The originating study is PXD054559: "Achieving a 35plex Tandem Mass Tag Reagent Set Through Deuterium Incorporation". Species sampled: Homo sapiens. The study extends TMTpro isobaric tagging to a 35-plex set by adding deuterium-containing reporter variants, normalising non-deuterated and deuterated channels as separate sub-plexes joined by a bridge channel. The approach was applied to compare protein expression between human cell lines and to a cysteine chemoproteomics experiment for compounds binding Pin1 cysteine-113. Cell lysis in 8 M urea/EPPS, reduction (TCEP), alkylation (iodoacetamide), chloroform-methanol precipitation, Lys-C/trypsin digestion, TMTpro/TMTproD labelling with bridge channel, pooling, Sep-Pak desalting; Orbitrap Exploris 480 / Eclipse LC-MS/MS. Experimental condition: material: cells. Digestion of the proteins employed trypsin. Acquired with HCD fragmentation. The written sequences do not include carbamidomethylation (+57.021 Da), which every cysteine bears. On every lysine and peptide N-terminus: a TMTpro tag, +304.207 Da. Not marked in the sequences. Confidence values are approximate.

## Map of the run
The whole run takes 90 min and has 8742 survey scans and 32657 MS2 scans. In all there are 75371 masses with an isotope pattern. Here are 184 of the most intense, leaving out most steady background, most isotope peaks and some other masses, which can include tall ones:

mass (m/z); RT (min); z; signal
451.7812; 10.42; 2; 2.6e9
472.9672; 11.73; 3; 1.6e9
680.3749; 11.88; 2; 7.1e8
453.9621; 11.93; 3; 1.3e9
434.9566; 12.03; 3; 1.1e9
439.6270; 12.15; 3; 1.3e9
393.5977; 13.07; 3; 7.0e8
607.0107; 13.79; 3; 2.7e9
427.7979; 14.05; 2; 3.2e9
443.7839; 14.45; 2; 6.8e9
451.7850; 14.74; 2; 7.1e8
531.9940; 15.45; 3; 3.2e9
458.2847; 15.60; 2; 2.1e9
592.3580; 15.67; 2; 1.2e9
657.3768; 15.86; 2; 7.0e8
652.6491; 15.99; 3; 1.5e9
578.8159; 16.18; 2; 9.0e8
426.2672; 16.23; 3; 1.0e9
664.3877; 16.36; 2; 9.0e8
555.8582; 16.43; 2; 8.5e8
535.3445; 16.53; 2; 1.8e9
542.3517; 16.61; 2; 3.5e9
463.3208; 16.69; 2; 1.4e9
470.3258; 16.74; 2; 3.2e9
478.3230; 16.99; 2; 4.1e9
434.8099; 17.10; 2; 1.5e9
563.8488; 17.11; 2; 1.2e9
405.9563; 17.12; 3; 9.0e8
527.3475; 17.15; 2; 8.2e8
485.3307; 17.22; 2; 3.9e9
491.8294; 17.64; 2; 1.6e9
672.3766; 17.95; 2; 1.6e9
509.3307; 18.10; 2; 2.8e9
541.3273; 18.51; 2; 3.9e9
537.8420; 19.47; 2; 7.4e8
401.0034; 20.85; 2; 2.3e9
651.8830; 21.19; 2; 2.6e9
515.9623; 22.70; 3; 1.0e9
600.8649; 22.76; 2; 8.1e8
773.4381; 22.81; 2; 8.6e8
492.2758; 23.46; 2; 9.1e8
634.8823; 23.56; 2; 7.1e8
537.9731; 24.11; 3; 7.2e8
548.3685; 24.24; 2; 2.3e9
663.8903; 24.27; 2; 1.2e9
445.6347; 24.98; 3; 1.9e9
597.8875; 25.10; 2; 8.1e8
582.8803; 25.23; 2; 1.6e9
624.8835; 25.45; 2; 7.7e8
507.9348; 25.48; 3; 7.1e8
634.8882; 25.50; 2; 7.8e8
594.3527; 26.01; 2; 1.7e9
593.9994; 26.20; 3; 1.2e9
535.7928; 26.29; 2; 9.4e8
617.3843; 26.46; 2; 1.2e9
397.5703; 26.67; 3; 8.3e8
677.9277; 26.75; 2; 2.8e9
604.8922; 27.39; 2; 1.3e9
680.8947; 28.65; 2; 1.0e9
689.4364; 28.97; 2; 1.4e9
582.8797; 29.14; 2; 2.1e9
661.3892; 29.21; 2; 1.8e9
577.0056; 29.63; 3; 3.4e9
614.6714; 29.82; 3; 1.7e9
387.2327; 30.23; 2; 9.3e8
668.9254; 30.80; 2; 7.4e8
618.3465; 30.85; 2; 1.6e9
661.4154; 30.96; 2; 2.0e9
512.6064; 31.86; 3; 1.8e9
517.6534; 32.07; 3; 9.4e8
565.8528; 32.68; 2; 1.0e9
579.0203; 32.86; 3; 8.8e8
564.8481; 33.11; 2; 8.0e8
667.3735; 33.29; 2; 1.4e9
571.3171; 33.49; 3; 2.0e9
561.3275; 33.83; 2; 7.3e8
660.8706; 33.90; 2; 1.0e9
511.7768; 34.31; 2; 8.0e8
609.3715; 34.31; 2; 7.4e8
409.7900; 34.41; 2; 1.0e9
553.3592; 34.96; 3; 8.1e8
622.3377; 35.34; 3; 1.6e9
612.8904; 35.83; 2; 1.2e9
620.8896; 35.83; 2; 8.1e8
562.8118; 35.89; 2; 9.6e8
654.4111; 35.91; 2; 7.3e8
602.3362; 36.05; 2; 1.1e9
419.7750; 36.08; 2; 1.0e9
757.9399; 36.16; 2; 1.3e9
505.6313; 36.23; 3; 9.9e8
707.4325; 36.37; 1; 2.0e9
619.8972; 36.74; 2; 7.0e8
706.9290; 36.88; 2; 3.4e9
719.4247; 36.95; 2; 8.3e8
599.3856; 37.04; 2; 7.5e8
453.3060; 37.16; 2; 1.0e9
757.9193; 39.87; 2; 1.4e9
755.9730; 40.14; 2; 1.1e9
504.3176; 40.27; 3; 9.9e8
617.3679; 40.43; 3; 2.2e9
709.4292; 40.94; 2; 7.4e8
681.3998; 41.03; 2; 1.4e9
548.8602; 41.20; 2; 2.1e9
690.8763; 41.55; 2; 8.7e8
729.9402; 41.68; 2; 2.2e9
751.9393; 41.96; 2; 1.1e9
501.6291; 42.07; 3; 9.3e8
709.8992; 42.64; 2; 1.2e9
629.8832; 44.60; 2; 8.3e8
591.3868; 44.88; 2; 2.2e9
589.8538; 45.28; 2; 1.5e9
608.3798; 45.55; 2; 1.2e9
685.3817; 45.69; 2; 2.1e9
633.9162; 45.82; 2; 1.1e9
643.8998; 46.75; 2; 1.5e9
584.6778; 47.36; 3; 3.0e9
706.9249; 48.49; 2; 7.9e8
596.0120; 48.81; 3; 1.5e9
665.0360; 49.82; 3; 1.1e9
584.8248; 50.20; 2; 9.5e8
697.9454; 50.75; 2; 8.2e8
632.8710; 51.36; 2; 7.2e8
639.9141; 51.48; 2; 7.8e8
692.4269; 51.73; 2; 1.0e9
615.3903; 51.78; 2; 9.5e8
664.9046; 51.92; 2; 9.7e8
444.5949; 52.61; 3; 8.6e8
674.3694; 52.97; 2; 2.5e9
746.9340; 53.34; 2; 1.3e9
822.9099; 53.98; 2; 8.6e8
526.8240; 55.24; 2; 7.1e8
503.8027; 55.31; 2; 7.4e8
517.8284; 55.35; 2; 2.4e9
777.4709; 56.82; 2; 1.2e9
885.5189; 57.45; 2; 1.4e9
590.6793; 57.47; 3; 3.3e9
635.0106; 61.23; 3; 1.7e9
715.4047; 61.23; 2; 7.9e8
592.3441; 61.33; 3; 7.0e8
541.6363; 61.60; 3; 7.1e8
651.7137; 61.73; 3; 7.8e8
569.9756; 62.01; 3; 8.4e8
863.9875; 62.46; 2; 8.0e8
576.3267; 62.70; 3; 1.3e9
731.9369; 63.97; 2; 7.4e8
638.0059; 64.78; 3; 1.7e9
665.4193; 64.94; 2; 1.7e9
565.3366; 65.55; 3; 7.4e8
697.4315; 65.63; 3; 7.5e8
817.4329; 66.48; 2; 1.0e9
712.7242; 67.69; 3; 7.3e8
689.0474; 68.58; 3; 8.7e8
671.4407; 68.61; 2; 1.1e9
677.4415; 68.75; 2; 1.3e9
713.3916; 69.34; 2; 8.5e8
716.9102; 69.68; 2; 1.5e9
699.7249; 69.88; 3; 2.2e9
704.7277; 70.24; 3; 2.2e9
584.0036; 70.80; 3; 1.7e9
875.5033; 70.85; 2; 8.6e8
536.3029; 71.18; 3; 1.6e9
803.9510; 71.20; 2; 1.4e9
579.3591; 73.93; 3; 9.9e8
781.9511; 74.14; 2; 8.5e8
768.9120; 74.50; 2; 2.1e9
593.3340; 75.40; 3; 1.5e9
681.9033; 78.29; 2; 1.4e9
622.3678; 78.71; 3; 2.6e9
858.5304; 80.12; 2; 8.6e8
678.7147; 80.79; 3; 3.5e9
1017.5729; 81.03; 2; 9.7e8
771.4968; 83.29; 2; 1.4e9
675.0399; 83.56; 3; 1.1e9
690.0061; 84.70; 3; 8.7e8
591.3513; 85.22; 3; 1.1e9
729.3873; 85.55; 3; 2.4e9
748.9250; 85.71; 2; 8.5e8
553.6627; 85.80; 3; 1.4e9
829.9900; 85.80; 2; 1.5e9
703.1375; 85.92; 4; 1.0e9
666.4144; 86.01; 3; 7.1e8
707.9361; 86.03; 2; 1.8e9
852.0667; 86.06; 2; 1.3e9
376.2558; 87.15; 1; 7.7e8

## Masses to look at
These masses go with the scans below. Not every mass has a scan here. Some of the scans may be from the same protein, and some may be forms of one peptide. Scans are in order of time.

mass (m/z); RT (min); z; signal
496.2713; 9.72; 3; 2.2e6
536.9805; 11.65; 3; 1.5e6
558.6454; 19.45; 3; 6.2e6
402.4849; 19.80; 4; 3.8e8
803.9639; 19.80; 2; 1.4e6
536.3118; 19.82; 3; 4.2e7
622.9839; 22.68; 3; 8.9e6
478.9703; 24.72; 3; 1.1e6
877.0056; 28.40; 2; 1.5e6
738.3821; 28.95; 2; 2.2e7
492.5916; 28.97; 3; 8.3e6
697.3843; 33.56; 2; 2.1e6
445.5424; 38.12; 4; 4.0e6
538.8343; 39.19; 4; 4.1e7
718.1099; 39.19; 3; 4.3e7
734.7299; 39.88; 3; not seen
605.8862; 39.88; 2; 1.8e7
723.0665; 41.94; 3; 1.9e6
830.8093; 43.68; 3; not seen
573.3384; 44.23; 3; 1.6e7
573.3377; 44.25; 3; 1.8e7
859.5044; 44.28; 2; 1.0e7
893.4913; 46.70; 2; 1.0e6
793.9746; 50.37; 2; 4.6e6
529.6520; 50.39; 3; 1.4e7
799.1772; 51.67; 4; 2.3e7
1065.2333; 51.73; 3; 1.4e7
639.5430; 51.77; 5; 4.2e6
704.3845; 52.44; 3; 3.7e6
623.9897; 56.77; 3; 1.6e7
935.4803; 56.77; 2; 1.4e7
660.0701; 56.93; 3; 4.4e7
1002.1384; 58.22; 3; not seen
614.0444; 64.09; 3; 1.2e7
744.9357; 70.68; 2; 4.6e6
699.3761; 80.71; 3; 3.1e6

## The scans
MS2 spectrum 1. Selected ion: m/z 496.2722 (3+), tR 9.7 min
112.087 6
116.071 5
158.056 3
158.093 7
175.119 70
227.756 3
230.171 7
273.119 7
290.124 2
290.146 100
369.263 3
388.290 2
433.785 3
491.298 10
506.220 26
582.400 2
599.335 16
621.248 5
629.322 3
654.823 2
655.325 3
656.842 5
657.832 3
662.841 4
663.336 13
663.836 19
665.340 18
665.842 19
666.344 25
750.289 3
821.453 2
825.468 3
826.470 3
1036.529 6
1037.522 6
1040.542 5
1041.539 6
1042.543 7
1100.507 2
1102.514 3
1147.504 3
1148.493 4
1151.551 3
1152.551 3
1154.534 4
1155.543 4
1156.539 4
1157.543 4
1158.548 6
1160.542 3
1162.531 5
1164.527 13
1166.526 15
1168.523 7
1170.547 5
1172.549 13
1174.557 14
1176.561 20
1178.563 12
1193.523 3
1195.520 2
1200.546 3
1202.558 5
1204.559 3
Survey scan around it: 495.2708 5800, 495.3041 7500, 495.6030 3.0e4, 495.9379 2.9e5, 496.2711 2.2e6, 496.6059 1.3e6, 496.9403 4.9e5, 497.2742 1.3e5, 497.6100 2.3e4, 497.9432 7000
Ion assignments: y1 (175.119), y2 (290.146), y4 (506.220), y5 (621.248), y6 (750.289), b1^2+ (369.263), b2^2+ (433.785), b3^2+ (491.298), b5^2+ (599.335), b6^2+ (656.842), y1-NH3 (158.093), y2-NH3 (273.119), Imm-R-NH3 (112.087)
Match: KEDTDDR (prob. 99%)
Source protein: Histone-lysine N-methyltransferase SETDB1 (SETDB1, Q15047)

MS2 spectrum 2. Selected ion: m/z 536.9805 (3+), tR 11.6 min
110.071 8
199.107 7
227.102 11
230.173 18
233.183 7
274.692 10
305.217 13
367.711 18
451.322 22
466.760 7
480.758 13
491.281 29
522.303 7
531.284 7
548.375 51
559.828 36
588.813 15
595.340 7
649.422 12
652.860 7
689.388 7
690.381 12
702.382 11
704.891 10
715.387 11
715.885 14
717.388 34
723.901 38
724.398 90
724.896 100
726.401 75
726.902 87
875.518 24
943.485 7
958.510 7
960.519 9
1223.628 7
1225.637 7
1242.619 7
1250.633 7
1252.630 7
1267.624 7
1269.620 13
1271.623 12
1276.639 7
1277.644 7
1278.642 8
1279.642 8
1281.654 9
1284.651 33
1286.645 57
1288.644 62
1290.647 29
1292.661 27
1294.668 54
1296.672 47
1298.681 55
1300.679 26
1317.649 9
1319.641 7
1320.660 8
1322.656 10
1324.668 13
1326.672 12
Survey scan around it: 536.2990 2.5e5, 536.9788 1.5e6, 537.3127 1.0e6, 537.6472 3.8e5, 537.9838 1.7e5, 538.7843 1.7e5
Ion assignments: y1 (451.322), y2 (548.375), y2^2+ (274.692), y3 (649.422), y5 (875.518), y7^2+ (559.828), b2 (491.281), b4^2+ (367.711), b6 (960.519), b6^2+ (480.758), b7^2+ (531.284), b4-NH3 (717.388), b6-NH3 (943.485), tag ion (305.217)
Match: GESRPETPK (prob. 99%)
Source protein: Nipped-B-like protein (NIPBL, Q6KC79)

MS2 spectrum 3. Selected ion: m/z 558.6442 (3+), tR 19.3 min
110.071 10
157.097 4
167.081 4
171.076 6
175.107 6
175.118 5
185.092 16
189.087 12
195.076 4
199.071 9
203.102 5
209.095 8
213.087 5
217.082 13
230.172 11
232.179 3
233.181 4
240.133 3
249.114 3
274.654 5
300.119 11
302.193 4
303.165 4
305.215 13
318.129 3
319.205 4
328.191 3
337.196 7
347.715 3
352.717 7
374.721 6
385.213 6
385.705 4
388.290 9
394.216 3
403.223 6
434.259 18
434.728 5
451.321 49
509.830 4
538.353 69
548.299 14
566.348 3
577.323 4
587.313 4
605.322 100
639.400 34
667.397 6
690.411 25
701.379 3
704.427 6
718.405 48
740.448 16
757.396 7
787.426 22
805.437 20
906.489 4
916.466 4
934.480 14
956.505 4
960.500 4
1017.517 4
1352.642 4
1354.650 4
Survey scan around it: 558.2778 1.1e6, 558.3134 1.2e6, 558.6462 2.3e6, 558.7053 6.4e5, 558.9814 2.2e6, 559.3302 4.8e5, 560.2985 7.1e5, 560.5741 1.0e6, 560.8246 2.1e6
Ion assignments: y1 (451.321), y2 (538.353), y3 (639.400), y4 (740.448), b1 (434.259), b2 (548.299), b3 (605.322), b4 (718.405), b5 (805.437), b6 (934.480), b3-H2O (587.313), b4-NH3 (701.379), b5-H2O (787.426), b6-H2O (916.466), b7-H2O (1017.517), a3 (577.323), a4 (690.411), a6 (906.489), TS-H2O internal (171.076), TT-CO internal (175.107), TT-H2O internal (185.092), TS internal (189.087), SE-H2O internal (199.071), TT internal (203.102), SE internal (217.082), SET-H2O internal (300.119), SET internal (318.129), tag ion (305.215)
Match: ENGLSETTSK (prob. 99%)
Source protein: Histone-lysine N-methyltransferase SETDB1 (SETDB1, Q15047)

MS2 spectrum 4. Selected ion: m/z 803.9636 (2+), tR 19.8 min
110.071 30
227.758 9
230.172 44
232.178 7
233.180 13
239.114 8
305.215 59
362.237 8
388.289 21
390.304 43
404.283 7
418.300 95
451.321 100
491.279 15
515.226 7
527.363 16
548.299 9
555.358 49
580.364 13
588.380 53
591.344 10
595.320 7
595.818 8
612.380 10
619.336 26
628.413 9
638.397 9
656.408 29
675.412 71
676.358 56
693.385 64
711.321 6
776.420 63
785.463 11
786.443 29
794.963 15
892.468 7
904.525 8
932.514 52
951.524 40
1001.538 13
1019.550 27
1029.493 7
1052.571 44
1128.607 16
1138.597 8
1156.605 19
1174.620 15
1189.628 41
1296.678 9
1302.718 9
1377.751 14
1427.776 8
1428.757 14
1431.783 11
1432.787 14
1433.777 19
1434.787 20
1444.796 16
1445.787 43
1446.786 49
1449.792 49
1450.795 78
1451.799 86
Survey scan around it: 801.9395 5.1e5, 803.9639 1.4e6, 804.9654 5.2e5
Ion assignments: y1 (451.321), y2 (588.380), y3 (675.412), y5 (951.524), y6 (1052.571), y7 (1189.628), y7^2+ (595.320), b1 (418.300), b2 (555.358), b3 (656.408), b5 (932.514), b6 (1019.550), b7 (1156.605), y4-H2O (786.443), b3-H2O (638.397), b4-H2O (785.463), b6-H2O (1001.538), b7-H2O (1138.597), a1 (390.304), a2 (527.363), a3 (628.413), a5 (904.525), a7 (1128.607), precursor-H2O^2+ (794.963), HT internal (239.114), HTFE internal (515.226), Imm-H (110.071), tag ion (305.215), y7^2+ iso1 (595.818)
Match: LHTFESHK (prob. 98%)
Source protein: Histone-binding protein RBBP7 (RBBP7, Q16576)

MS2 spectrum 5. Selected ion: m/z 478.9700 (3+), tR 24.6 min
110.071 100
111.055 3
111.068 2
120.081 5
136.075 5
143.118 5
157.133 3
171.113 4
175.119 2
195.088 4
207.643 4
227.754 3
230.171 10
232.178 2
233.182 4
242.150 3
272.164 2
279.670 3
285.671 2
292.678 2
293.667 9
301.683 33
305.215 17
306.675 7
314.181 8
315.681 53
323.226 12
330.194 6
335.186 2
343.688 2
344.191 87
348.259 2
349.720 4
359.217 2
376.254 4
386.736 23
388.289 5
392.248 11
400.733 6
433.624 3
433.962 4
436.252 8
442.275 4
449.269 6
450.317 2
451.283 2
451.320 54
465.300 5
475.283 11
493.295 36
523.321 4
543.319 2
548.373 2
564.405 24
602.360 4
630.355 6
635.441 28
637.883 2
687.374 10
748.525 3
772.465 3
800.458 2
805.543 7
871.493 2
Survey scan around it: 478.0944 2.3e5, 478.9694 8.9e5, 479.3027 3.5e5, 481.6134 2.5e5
Ion assignments: y1 (451.320), y2 (564.405), y3 (635.441), y4 (748.525), y5 (805.543), b1 (392.248), b2 (493.295), b3 (630.355), b3^2+ (315.681), b4 (687.374), b4^2+ (344.191), b5 (800.458), b5^2+ (400.733), b6 (871.493), b6^2+ (436.252), b2-H2O (475.283), b3-H2O^2+ (306.675), b4-H2O^2+ (335.186), a2 (465.300), a3 (602.360), a5 (772.465), GI-CO internal (143.118), GI internal (171.113), HG internal (195.088), GIA internal (242.150), Imm-H (110.071), tag ion (305.215)
Match: STHGIAIK (prob. 99%)
Source protein: Histone-lysine N-methyltransferase SETDB1 (SETDB1, Q15047)

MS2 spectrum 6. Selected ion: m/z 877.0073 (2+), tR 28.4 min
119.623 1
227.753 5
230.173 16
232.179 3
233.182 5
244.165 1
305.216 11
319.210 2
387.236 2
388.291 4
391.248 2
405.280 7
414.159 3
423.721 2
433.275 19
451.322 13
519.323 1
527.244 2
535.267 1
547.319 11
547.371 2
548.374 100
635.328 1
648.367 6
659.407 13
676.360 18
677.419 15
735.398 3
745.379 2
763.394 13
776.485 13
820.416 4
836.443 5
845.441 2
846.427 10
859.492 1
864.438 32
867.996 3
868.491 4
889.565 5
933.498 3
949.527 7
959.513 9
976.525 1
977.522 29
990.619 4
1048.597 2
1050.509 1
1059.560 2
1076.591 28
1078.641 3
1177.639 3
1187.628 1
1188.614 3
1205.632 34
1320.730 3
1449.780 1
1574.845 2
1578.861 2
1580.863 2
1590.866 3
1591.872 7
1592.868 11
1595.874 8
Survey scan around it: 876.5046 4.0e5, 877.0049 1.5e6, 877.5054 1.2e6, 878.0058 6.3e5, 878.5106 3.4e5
Ion assignments: y1 (451.322), y2 (548.374), y3 (677.419), y4 (776.485), y5 (889.565), y6 (990.619), y9 (1320.730), b1 (433.275), b2 (547.319), b3 (676.360), b4 (763.394), b5 (864.438), b6 (977.522), b7 (1076.591), b8 (1205.632), y3-H2O (659.407), b4-H2O (745.379), b5-H2O (846.427), b6-H2O (959.513), b7-NH3 (1059.560), b8-H2O (1187.628), b8-NH3 (1188.614), a1 (405.280), a2 (519.323), a3 (648.367), a4 (735.398), a5 (836.443), a6 (949.527), a7 (1048.597), a8 (1177.639), precursor-H2O^2+ (867.996), precursor-NH3^2+ (868.491), tag ion (305.216)
Match: QNESTIVEPK (prob. 99%)
Source protein: Nipped-B-like protein (NIPBL, Q6KC79)

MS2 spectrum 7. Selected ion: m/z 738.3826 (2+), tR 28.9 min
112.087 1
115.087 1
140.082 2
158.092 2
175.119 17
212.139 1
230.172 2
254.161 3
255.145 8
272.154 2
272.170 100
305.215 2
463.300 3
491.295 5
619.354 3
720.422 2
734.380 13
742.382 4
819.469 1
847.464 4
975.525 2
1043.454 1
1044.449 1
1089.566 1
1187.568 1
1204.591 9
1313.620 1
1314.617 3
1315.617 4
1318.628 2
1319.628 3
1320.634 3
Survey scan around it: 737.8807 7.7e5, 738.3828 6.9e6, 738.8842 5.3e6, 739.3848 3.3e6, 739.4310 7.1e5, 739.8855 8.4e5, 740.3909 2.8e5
Ion assignments: y1 (175.119), y2 (272.170), y6 (742.382), b1 (491.295), b2 (619.354), b3 (734.380), b4 (847.464), b5 (975.525), b6 (1089.566), b7 (1204.591), y1-NH3 (158.092), y2-H2O (254.161), y2-NH3 (255.145), b7-NH3 (1187.568), a1 (463.300), a4 (819.469), Imm-R-NH3 (112.087), tag ion (305.215)
Match: WQDIQNDPR (prob. 99%)
Source protein: Chromodomain-helicase-DNA-binding protein 4 (CHD4, Q14839) (or a close relative)

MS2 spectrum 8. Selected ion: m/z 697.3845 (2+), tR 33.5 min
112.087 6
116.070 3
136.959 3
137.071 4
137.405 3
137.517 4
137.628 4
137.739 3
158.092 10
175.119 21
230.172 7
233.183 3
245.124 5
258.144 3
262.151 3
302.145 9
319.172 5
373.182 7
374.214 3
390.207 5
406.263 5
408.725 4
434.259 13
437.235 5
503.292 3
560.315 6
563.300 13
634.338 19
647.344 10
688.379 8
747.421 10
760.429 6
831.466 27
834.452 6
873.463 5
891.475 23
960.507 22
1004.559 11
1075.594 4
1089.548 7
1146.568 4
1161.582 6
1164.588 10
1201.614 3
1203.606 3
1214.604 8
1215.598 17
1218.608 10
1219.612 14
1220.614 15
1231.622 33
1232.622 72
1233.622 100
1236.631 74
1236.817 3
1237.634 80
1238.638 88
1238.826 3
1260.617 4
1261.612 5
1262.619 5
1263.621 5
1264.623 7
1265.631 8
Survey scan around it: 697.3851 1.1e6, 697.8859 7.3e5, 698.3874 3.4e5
Ion assignments: y1 (175.119), y2 (262.151), y3 (319.172), y4 (390.207), y5 (503.292), y6 (560.315), y7 (647.344), y8 (760.429), y9 (831.466), y10 (960.507), b1 (434.259), b2 (563.300), b3 (634.338), b4 (747.421), b5 (834.452), b6 (891.475), b7 (1004.559), b8 (1075.594), y1-NH3 (158.092), y2-NH3 (245.124), y3-NH3 (302.145), y4-NH3 (373.182), b6-H2O (873.463), a1 (406.263), precursor-H2O^2+ (688.379), LSG internal (258.144), Imm-R-NH3 (112.087)
Match: EEALSGLAGSR (prob. 99%)
Source protein: E3 ubiquitin-protein ligase RNF10 (RNF10, Q8N5U6)

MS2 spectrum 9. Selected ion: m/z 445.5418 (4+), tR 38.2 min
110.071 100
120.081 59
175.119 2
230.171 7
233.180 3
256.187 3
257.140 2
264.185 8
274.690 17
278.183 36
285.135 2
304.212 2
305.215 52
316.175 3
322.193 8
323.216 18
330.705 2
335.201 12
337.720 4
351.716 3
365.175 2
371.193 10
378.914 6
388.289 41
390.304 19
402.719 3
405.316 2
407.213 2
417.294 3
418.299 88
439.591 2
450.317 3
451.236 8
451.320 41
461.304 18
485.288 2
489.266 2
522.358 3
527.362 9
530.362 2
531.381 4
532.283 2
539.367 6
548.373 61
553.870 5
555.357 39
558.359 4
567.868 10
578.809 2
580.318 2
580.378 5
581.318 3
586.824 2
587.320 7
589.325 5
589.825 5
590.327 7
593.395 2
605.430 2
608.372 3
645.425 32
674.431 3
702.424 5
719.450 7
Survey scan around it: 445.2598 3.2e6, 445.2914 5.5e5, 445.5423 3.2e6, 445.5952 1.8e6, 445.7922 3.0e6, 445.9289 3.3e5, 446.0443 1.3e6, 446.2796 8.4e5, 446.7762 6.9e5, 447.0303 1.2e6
Ion assignments: y1 (451.320), y2 (548.373), y2^2+ (274.690), y3 (645.425), y3^2+ (323.216), y4^2+ (539.367), b1 (418.299), b2 (555.357), b2^2+ (278.183), b3 (702.424), b3^2+ (351.716), b4^2+ (567.868), b4^3+ (378.914), y2-H2O (530.362), a1 (390.304), a2 (527.362), a3 (674.431), HF-CO internal (257.140), HF internal (285.135), FK internal (580.378), Imm-H (110.071), Imm-F (120.081), tag ion (305.215)
Match: IHFKPPK (prob. 99%)
Source protein: Protein MIX23 (MIX23, Q4VC31)

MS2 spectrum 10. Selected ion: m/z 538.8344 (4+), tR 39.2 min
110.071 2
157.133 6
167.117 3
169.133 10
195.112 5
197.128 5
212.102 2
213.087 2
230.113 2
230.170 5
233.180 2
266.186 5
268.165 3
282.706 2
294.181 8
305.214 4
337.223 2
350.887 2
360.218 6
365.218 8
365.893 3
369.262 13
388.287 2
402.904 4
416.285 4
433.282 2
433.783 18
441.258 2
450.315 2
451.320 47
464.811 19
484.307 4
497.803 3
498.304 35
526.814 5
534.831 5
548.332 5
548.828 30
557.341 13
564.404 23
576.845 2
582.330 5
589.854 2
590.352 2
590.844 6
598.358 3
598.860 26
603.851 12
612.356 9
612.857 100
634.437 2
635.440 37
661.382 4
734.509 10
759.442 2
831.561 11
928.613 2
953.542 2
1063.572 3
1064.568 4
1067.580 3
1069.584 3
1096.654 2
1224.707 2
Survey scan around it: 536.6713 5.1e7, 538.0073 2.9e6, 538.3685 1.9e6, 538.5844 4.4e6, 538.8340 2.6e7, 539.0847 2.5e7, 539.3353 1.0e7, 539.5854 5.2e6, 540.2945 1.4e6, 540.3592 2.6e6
Ion assignments: y1 (451.320), y2 (564.404), y2^2+ (282.706), y3 (635.440), y4 (734.509), y5 (831.561), y5^2+ (416.285), y6 (928.613), y6^2+ (464.811), b1^2+ (369.262), b2^2+ (433.783), b3^2+ (498.304), b4 (1096.654), b4^2+ (548.828), b5 (1224.707), b5^2+ (612.857), b6^2+ (661.382), b8^2+ (759.442), b5-H2O^2+ (603.851), PP-CO internal (167.117), PV-CO internal (169.133), PP internal (195.112), PV internal (197.128), TQ-H2O internal (212.102), TQ internal (230.113), PVA internal (268.165), PPV internal (294.181), PPVA internal (365.218), tag ion (305.214)
Match: KEETQPPVALK (prob. 99%)
Source protein: SERPINE1 mRNA-binding protein 1 (SERBP1, Q8NC51)

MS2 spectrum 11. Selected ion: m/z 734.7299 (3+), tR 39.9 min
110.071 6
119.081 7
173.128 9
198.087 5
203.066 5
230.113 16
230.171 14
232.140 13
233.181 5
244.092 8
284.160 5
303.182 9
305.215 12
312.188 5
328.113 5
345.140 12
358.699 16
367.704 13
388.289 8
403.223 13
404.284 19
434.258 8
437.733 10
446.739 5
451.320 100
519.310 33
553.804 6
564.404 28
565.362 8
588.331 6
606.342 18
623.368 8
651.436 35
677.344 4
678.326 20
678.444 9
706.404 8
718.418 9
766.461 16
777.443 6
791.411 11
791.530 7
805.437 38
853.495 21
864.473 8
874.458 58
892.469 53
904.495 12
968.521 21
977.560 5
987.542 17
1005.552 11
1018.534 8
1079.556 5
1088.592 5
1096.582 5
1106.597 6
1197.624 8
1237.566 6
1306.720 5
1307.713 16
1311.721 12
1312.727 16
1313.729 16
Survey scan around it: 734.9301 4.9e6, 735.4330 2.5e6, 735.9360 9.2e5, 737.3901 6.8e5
Ion assignments: y1 (451.320), y2 (564.404), y3 (651.436), y4 (766.461), y5 (853.495), y6 (968.521), y7 (1096.582), y8 (1197.624), b1 (404.284), b2 (519.310), b3 (606.342), b5 (805.437), b6 (892.469), b7 (1005.552), b8 (1106.597), y7-NH3 (1079.556), b3-H2O (588.331), b6-H2O (874.458), b7-H2O (987.542), b8-H2O (1088.592), a5 (777.443), a6 (864.473), a7 (977.560), DS internal (203.066), TQ internal (230.113), QD internal (244.092), TQD internal (345.140), tag ion (305.215)
Match: VDSQASITQDSDSIK (prob. 99%)
Source protein: Nipped-B-like protein (NIPBL, Q6KC79)

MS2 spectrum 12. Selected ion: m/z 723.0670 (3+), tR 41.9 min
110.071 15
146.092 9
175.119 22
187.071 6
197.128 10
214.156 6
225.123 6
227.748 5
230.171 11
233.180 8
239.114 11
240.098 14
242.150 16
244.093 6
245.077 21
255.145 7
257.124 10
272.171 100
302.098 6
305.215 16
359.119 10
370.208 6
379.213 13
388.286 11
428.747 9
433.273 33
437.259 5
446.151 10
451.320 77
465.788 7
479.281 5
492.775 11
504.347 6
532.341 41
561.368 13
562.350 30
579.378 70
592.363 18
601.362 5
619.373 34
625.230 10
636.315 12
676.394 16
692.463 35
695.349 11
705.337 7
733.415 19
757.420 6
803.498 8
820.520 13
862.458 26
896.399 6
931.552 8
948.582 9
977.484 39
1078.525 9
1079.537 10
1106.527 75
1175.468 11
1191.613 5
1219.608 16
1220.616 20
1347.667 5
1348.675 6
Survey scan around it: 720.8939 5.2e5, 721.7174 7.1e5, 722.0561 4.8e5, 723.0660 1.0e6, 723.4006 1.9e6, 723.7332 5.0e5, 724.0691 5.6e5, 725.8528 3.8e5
Ion assignments: y1 (451.320), y2 (579.378), y3 (692.463), y4 (820.520), y5 (948.582), b1 (433.273), b2 (532.341), b3 (619.373), b4 (676.394), b5 (733.415), b6 (862.458), b7 (977.484), b8 (1106.527), b9 (1219.608), b10 (1347.667), y2-H2O (561.368), y2-NH3 (562.350), y4-NH3 (803.498), y5-NH3 (931.552), b3-H2O (601.362), a2 (504.347), a9 (1191.613), GE internal (187.071), IQ-CO internal (214.156), IQ internal (242.150), GGE internal (244.093), ED internal (245.077), QQ internal (257.124), GED internal (302.098), GGED internal (359.119), IQQ internal (370.208), tag ion (305.215), b9 iso1 (1220.616), b10 iso1 (1348.675)
Match: QVSGGEDEIQQLQK (prob. 99%)
Source protein: Nipped-B-like protein (NIPBL, Q6KC79)

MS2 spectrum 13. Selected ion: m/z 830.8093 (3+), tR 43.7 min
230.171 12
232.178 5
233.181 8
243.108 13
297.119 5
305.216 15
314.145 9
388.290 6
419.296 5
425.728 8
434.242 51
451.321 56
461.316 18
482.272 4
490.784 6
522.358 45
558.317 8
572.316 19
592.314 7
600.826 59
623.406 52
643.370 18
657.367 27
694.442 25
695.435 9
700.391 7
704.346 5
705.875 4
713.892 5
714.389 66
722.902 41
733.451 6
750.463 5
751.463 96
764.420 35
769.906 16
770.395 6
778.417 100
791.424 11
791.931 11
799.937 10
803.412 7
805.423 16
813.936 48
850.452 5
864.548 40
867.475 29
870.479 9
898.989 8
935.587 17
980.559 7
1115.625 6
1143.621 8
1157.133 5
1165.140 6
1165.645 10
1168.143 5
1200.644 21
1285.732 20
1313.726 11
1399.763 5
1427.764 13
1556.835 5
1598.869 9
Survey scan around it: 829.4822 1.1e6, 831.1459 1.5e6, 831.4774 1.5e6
Ion assignments: y1 (451.321), y2 (522.358), y3 (623.406), y4 (694.442), y5 (751.463), y6 (864.548), y7 (935.587), b1 (461.316), b5 (867.475), b5^2+ (434.242), b6 (980.559), b6^2+ (490.784), b7 (1143.621), b7^2+ (572.316), b8 (1200.644), b8^2+ (600.826), b9 (1313.726), b9^2+ (657.367), b10 (1427.764), b10^2+ (714.389), b11^2+ (778.417), b12^2+ (813.936), b13^2+ (870.479), b14^2+ (898.989), y5-H2O (733.451), b5-NH3 (850.452), b5-NH3^2+ (425.728), b6-NH3^2+ (482.272), b8-NH3^2+ (592.314), b10-NH3^2+ (705.875), b11-NH3^2+ (769.906), b12-NH3^2+ (805.423), a7 (1115.625), a9 (1285.732), NQ internal (243.108), NQA internal (314.145), tag ion (305.216)
Match: RPHGDIYGINQALGATAK (prob. 99%)
Source protein: Diacylglycerol kinase alpha (DGKA, P23743)

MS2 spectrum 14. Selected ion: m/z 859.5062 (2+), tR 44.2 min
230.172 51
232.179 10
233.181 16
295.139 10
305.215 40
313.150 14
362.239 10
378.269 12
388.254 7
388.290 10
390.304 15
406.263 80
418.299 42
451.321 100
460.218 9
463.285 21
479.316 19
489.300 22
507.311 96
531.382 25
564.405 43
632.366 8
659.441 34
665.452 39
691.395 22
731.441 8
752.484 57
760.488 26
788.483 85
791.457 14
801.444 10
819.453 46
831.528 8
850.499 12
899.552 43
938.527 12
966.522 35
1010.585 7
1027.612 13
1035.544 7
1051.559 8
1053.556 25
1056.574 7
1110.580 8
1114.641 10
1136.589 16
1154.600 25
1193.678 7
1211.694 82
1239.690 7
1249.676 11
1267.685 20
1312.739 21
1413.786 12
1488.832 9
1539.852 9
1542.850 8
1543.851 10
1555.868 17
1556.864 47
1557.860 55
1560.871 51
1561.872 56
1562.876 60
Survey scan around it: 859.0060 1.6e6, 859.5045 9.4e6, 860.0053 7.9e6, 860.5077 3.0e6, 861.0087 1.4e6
Ion assignments: y1 (451.321), y2 (564.405), y3 (665.452), y4 (752.484), y5 (899.552), y6 (1027.612), y7 (1114.641), y8 (1211.694), y9 (1312.739), b1 (406.263), b2 (507.311), b4 (691.395), b5 (819.453), b6 (966.522), b7 (1053.556), b8 (1154.600), b9 (1267.685), y6-NH3 (1010.585), y8-H2O (1193.678), b2-H2O (489.300), b5-H2O (801.444), b7-H2O (1035.544), b8-H2O (1136.589), b9-H2O (1249.676), a1 (378.269), a2 (479.316), a5 (791.457), a6 (938.527), a9 (1239.690), precursor-H2O^2+ (850.499), PSQ-H2O internal (295.139), PSQ internal (313.150), PSQF internal (460.218), tag ion (305.215)
Match: TTPSQFSTLK (prob. 99%)
Source protein: Nipped-B-like protein (NIPBL, Q6KC79)

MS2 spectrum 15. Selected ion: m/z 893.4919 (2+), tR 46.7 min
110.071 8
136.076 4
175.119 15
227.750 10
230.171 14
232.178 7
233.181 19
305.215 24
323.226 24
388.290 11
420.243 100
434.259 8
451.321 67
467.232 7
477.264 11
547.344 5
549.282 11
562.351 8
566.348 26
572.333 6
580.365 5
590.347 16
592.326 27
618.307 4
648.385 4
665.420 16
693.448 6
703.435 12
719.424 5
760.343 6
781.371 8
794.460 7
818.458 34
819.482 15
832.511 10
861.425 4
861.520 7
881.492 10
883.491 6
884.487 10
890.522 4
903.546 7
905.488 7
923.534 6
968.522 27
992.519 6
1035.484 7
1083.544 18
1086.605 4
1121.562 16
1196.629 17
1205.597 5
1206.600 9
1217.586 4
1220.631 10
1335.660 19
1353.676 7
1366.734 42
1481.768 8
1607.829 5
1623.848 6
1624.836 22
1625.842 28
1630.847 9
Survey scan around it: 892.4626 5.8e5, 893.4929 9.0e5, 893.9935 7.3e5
Ion assignments: y1 (451.321), y2 (566.348), y3 (665.420), y4 (794.460), y5 (881.492), y6 (968.522), y7 (1083.544), y8 (1196.629), y10 (1366.734), b1 (420.243), b2 (477.264), b3 (590.347), b4 (703.435), b5 (818.458), b6 (905.488), b7 (992.519), b8 (1121.562), b9 (1220.631), b10 (1335.660), y3-NH3 (648.385), b3-H2O (572.333), a3 (562.351), precursor-H2O^2+ (884.487), tag ion (305.215)
Match: N[Deamidated]GILDSSEVDK (prob. 99%)
Source protein: Diacylglycerol kinase alpha (DGKA, P23743)

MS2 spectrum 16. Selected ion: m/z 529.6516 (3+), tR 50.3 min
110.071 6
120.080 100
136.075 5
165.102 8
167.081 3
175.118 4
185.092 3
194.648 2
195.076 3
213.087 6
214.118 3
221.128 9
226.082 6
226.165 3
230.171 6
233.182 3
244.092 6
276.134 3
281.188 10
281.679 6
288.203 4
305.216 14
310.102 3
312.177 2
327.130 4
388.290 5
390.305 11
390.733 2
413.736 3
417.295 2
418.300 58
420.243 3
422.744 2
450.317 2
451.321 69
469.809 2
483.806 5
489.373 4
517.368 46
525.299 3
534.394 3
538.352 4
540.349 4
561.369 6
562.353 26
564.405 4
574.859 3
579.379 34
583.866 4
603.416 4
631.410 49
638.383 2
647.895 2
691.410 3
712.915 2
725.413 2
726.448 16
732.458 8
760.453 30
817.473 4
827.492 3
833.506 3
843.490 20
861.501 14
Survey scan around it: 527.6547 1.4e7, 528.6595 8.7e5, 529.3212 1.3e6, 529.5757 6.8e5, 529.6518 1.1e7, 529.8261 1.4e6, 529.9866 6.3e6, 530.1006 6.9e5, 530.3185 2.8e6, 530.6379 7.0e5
Ion assignments: y1 (451.321), y1^2+ (226.165), y2 (579.379), y3 (726.448), y4 (827.492), b1 (418.300), b2 (517.368), b3 (631.410), b4 (760.453), b5 (861.501), y2-H2O (561.369), y2-NH3 (562.353), y2-NH3^2+ (281.679), b5-H2O (843.490), a1 (390.305), a2 (489.373), a3 (603.416), a4 (732.458), a5 (833.506), VN internal (214.118), NE-H2O internal (226.082), NE internal (244.092), FQ internal (276.134), Imm-F (120.080), tag ion (305.216)
Match: LVNETFQK (prob. 99%)
Source protein: Nipped-B-like protein (NIPBL, Q6KC79)

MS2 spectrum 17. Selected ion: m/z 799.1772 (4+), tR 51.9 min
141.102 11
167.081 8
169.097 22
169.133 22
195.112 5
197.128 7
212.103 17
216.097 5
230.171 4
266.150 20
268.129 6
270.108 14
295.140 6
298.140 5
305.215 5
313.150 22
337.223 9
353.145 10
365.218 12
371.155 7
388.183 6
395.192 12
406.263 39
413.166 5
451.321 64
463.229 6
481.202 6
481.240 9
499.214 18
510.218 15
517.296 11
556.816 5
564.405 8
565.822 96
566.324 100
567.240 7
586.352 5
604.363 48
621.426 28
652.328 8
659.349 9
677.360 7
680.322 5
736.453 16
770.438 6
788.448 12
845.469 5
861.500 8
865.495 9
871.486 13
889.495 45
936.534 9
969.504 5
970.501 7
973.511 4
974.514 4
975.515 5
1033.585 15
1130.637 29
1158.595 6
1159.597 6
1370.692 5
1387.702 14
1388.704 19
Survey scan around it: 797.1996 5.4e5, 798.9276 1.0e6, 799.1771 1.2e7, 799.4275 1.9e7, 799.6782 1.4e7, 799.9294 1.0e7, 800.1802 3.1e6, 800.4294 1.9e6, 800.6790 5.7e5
Ion assignments: y1 (451.321), y2 (564.405), y3 (621.426), y4 (736.453), y5 (865.495), y6 (936.534), y7 (1033.585), y7^2+ (517.296), y8 (1130.637), y8^2+ (565.822), b1 (406.263), b3 (604.363), b5 (788.448), b6 (889.495), b9 (1158.595), b11 (1387.702), y8-H2O^2+ (556.816), b3-H2O (586.352), b5-H2O (770.438), b6-H2O (871.486), a6 (861.500), PA-CO internal (141.102), PA internal (169.097), PV-CO internal (169.133), PP internal (195.112), PV internal (197.128), PN internal (212.103), NT internal (216.097), PAP internal (266.150), PGD internal (270.108), PNT-H2O internal (295.140), PAE internal (298.140), PNT internal (313.150), PAPV internal (365.218), TPGD internal (371.155), PPAE internal (395.192), PAED internal (413.166), PNTPA internal (481.240), PGDTQ internal (499.214), PPAED internal (510.218), PPAEDG internal (567.240), tag ion (305.215), y8^2+ iso1 (566.324), b9 iso1 (1159.597), b11 iso1 (1388.704)
Match: TPTPSTPGDTQPNTPAPVPPAEDGIK (prob. 99%)
Source protein: Chromodomain-helicase-DNA-binding protein 4 (CHD4, Q14839)

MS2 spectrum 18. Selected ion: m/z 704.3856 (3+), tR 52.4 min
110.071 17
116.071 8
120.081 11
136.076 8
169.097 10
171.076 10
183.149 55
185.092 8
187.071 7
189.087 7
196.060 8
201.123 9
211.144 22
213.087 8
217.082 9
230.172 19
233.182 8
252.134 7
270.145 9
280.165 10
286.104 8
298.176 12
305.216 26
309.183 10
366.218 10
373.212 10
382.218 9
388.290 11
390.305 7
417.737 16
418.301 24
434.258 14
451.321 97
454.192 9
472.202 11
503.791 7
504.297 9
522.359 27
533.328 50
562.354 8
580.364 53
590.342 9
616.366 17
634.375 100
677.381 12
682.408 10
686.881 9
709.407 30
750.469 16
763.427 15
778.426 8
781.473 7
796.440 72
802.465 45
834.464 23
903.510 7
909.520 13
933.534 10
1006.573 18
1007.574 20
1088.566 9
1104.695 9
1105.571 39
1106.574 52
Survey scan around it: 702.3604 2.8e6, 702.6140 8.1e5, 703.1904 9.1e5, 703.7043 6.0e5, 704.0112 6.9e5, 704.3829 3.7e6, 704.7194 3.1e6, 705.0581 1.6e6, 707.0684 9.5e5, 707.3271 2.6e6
Ion assignments: y1 (451.321), y2 (580.364), y3 (709.407), y4 (796.440), y5 (909.520), y6 (1006.573), y6^2+ (503.791), b1 (418.301), b2 (533.328), b3 (634.375), b5 (802.465), b6 (903.510), b8 (1105.571), y2-H2O (562.354), y4-H2O (778.426), b3-H2O (616.366), a1 (390.305), PA internal (169.097), TS-H2O internal (171.076), PL-CO internal (183.149), DP-CO internal (185.092), TS internal (189.087), LS internal (201.123), PL internal (211.144), DP internal (213.087), DT internal (217.082), TPA-H2O internal (252.134), TPA internal (270.145), PLS-H2O internal (280.165), PLS internal (298.176), PATSD internal (472.202), tag ion (305.216), y6 iso1 (1007.574), b8 iso1 (1106.574)
Match: LDTPATSDPLSEEK (prob. 99%)
Source protein: E3 ubiquitin-protein ligase RNF10 (RNF10, Q8N5U6)

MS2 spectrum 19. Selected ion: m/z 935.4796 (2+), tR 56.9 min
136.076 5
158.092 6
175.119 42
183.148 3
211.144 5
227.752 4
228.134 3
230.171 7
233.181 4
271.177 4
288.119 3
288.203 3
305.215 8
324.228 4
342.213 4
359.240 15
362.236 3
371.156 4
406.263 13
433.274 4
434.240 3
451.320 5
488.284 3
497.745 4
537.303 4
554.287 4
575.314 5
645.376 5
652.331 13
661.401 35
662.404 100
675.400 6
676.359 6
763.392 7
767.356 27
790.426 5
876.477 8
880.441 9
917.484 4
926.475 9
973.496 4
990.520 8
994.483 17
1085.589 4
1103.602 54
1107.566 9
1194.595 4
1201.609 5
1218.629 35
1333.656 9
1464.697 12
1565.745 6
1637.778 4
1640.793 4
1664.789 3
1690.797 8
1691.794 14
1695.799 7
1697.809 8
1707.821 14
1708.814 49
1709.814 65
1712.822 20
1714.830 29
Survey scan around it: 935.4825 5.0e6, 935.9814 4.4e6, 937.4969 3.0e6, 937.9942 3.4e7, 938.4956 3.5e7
Ion assignments: y1 (175.119), y2 (288.203), y3 (359.240), y4 (488.284), y5 (575.314), y6 (676.359), y7 (763.392), y8 (876.477), y9 (990.520), y10 (1103.602), y11 (1218.629), y12 (1333.656), y13 (1464.697), b1 (406.263), b2 (537.303), b3 (652.331), b4 (767.356), b5 (880.441), b6 (994.483), b7 (1107.566), b8 (1194.595), y1-NH3 (158.092), y2-NH3 (271.177), y3-NH3 (342.213), y9-NH3 (973.496), y10-H2O (1085.589), y11-NH3 (1201.609), precursor-H2O^2+ (926.475), LN internal (228.134), SEA internal (288.119), tag ion (305.215)
Match: TMDDLNLSTSEALR (prob. 99%)
Source protein: Diacylglycerol kinase alpha (DGKA, P23743)

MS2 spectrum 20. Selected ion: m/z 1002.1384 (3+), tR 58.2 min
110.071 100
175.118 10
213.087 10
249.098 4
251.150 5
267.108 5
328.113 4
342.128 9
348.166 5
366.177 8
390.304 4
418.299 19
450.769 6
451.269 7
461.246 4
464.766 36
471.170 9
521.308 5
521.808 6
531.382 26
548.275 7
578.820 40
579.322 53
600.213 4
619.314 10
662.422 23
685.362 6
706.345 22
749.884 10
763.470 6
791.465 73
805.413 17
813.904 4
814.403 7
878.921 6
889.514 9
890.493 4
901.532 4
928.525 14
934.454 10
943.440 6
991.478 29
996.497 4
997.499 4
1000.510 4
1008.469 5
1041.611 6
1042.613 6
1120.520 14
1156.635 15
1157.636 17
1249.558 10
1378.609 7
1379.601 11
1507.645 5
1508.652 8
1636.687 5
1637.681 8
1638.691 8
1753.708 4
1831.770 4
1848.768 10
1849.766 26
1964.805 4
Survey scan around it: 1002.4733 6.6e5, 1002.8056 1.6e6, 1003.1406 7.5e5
Ion assignments: y1 (175.118), y4 (461.246), y5 (548.275), y6 (619.314), y7 (706.345), y8 (805.413), y9 (934.454), y10 (991.478), y11 (1120.520), y12 (1249.558), y13 (1378.609), y14 (1507.645), y15 (1636.687), y17 (1848.768), b1 (418.299), b2 (531.382), b3 (662.422), b4 (791.465), b5 (928.525), b5^2+ (464.766), b6 (1041.611), b6^2+ (521.308), b7 (1156.635), b7^2+ (578.820), b11^2+ (813.904), a1 (390.304), a4 (763.470), DP internal (213.087), EH-H2O internal (249.098), HL internal (251.150), EH internal (267.108), DPD internal (328.113), PDE internal (342.128), HLD internal (366.177), PDEE internal (471.170), PDEEE internal (600.213), Imm-H (110.071), b6^2+ iso1 (521.808), b7^2+ iso1 (579.322), b6 iso1 (1042.613), b7 iso1 (1157.636), y13 iso1 (1379.601), y14 iso1 (1508.652), y15 iso1 (1637.681), y15 iso2 (1638.691)
Match: LLMEHLDPDEEEEEGEVSASTNAR (prob. 99%)
Source protein: Nipped-B-like protein (NIPBL, Q6KC79)

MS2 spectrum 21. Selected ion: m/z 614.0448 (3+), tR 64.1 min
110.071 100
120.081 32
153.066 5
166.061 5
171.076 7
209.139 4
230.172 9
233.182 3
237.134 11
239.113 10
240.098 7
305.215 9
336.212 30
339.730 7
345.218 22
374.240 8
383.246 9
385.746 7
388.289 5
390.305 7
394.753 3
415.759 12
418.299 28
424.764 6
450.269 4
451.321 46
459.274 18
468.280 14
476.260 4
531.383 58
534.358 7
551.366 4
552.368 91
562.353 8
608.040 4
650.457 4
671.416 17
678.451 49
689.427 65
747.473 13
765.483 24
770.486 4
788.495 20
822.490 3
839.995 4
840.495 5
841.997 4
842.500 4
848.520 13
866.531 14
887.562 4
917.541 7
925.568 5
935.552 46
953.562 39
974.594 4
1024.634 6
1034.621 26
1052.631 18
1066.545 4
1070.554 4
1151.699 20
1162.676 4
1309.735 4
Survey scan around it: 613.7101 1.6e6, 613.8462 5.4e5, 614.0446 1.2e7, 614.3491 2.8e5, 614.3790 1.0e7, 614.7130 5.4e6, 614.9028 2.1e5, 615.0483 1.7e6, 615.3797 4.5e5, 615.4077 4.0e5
Ion assignments: y1 (451.321), y2 (552.368), y3 (689.427), y3^2+ (345.218), y4 (788.495), y4^2+ (394.753), y5 (887.562), y6 (974.594), y8 (1162.676), y9 (1309.735), b1 (418.299), b2 (531.383), b3 (678.451), b4 (765.483), b5 (866.531), b6 (953.562), b7 (1052.631), b8 (1151.699), y2-H2O (534.358), y3-H2O (671.416), y3-H2O^2+ (336.212), y4-H2O (770.486), y4-H2O^2+ (385.746), b4-H2O (747.473), b5-H2O (848.520), b6-H2O (935.552), b7-H2O (1034.621), a1 (390.305), a3 (650.457), a6 (925.568), a7 (1024.634), precursor-H2O^3+ (608.040), VH-CO internal (209.139), VH internal (237.134), HT internal (239.113), Imm-H (110.071), Imm-F (120.081), tag ion (305.215)
Match: LLFSTSVVHTK (prob. 99%)
Source protein: E3 ubiquitin-protein ligase RNF10 (RNF10, Q8N5U6)

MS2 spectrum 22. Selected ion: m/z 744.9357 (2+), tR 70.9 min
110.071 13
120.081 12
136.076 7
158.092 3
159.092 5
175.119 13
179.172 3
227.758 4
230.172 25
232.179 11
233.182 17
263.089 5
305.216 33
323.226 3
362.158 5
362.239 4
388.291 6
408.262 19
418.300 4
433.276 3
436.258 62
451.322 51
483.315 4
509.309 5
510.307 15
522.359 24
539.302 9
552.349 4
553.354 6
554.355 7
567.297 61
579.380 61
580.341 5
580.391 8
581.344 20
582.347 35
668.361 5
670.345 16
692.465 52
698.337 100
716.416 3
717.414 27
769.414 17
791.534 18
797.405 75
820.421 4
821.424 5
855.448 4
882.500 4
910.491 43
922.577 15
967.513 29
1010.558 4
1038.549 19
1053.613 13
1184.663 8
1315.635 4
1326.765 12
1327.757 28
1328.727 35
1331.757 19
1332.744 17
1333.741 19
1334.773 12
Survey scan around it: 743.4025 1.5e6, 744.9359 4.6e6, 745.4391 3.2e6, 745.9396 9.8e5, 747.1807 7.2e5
Ion assignments: y1 (451.322), y2 (522.359), y3 (579.380), y4 (692.465), y5 (791.534), y6 (922.577), y7 (1053.613), b1 (436.258), b2 (567.297), b3 (698.337), b4 (797.405), b5 (910.491), b6 (967.513), b7 (1038.549), a1 (408.262), a2 (539.302), a3 (670.345), a4 (769.414), a5 (882.500), a7 (1010.558), MM internal (263.089), MMV internal (362.158), tag ion (305.216)
Match: MMMVLGAK (prob. 99%)
Source protein: Chromodomain-helicase-DNA-binding protein 4 (CHD4, Q14839)

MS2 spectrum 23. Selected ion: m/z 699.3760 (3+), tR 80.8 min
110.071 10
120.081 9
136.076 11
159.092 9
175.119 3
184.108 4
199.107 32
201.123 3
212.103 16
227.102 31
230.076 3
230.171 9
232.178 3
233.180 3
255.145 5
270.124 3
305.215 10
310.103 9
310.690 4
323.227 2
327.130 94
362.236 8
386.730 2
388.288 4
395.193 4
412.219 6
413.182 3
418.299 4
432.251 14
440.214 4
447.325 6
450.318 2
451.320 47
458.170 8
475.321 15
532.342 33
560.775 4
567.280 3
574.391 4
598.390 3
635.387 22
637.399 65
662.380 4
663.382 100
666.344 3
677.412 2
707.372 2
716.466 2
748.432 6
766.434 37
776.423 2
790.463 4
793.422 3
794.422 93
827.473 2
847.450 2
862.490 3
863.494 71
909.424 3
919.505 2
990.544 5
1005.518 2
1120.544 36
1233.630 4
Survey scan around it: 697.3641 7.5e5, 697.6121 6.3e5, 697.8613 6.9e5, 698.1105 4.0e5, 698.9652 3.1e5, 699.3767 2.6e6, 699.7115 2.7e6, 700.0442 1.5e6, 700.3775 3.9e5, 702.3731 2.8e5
Ion assignments: y1 (451.320), y2 (637.399), y4 (863.494), y4^2+ (432.251), b1 (362.236), b2 (475.321), b3 (532.342), b4 (663.382), b5 (794.422), b7 (1005.518), b8 (1120.544), b9 (1233.630), y2-NH3^2+ (310.690), y3-H2O (748.432), a2 (447.325), a4 (635.387), PN-CO internal (184.108), PE-CO internal (199.107), PN internal (212.103), PE internal (227.102), ND internal (230.076), PND internal (327.130), PEW internal (413.182), PNDI internal (440.214), MPND internal (458.170), Imm-W (159.092), tag ion (305.215)
Match: GIGMMPNDIPEWK (prob. 99%)
Source protein: ATP-dependent RNA helicase DHX8 (DHX8, Q14562)

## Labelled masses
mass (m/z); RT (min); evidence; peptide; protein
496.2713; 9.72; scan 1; KEDTDDR; SETDB1
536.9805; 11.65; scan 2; GESRPETPK; NIPBL
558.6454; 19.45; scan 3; ENGLSETTSK; SETDB1
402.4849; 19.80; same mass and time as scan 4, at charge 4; LHTFESHK; RBBP7
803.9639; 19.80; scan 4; LHTFESHK; RBBP7
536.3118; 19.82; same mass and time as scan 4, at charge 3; LHTFESHK; RBBP7
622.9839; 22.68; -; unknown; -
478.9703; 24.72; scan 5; STHGIAIK; SETDB1
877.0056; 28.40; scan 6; QNESTIVEPK; NIPBL
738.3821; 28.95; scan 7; WQDIQNDPR; CHD4 (or a close relative)
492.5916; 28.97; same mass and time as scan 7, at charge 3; WQDIQNDPR; CHD4 (or a close relative)
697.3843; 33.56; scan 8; EEALSGLAGSR; RNF10
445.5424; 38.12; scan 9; IHFKPPK; MIX23
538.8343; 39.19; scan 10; KEETQPPVALK; SERBP1
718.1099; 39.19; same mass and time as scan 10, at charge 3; KEETQPPVALK; SERBP1
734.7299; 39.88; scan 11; VDSQASITQDSDSIK; NIPBL
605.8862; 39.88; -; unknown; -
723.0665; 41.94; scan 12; QVSGGEDEIQQLQK; NIPBL
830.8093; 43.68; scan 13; RPHGDIYGINQALGATAK; DGKA
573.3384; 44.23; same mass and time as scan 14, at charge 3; TTPSQFSTLK; NIPBL
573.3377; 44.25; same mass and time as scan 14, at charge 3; TTPSQFSTLK; NIPBL
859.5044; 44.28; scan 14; TTPSQFSTLK; NIPBL
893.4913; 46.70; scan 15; N[Deamidated]GILDSSEVDK; DGKA
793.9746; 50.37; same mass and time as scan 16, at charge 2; LVNETFQK; NIPBL
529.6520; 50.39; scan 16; LVNETFQK; NIPBL
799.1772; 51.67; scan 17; TPTPSTPGDTQPNTPAPVPPAEDGIK; CHD4
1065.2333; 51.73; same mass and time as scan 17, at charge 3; TPTPSTPGDTQPNTPAPVPPAEDGIK; CHD4
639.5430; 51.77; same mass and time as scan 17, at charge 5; TPTPSTPGDTQPNTPAPVPPAEDGIK; CHD4
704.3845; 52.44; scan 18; LDTPATSDPLSEEK; RNF10
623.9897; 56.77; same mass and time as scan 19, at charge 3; TMDDLNLSTSEALR; DGKA
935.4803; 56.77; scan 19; TMDDLNLSTSEALR; DGKA
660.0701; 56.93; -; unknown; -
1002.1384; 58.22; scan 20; LLMEHLDPDEEEEEGEVSASTNAR; NIPBL
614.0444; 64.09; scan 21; LLFSTSVVHTK; RNF10
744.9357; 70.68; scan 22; MMMVLGAK; CHD4
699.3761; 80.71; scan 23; GIGMMPNDIPEWK; DHX8

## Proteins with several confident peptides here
- Scans 1, 3 and 5: 3 peptides of Histone-lysine N-methyltransferase SETDB1 (SETDB1, Q15047). These scans cover residues 936-945, 1042-1048 and 1171-1178 of its 1291 residues.
- Scans 2, 6, 11, 12, 14, 16 and 20: 7 peptides of Nipped-B-like protein (NIPBL, Q6KC79). These scans cover residues 551-565, 663-672, 707-715, 1640-1653, 1733-1742, 1905-1912 and 2623-2646 of its 2804 residues.
- Scans 7, 17 and 22: 3 peptides of Chromodomain-helicase-DNA-binding protein 4 (CHD4, Q14839). These scans cover residues 201-208, 1540-1565 and 1749-1757 of its 1912 residues. 1 of the peptides could also come from a close relative.
- Scans 8, 18 and 21: 3 peptides of E3 ubiquitin-protein ligase RNF10 (RNF10, Q8N5U6). These scans cover residues 379-389, 776-789 and 801-811 of its 811 residues.
- Scans 13, 15 and 19: 3 peptides of Diacylglycerol kinase alpha (DGKA, P23743). These scans cover residues 127-137, 354-367 and 617-634 of its 735 residues.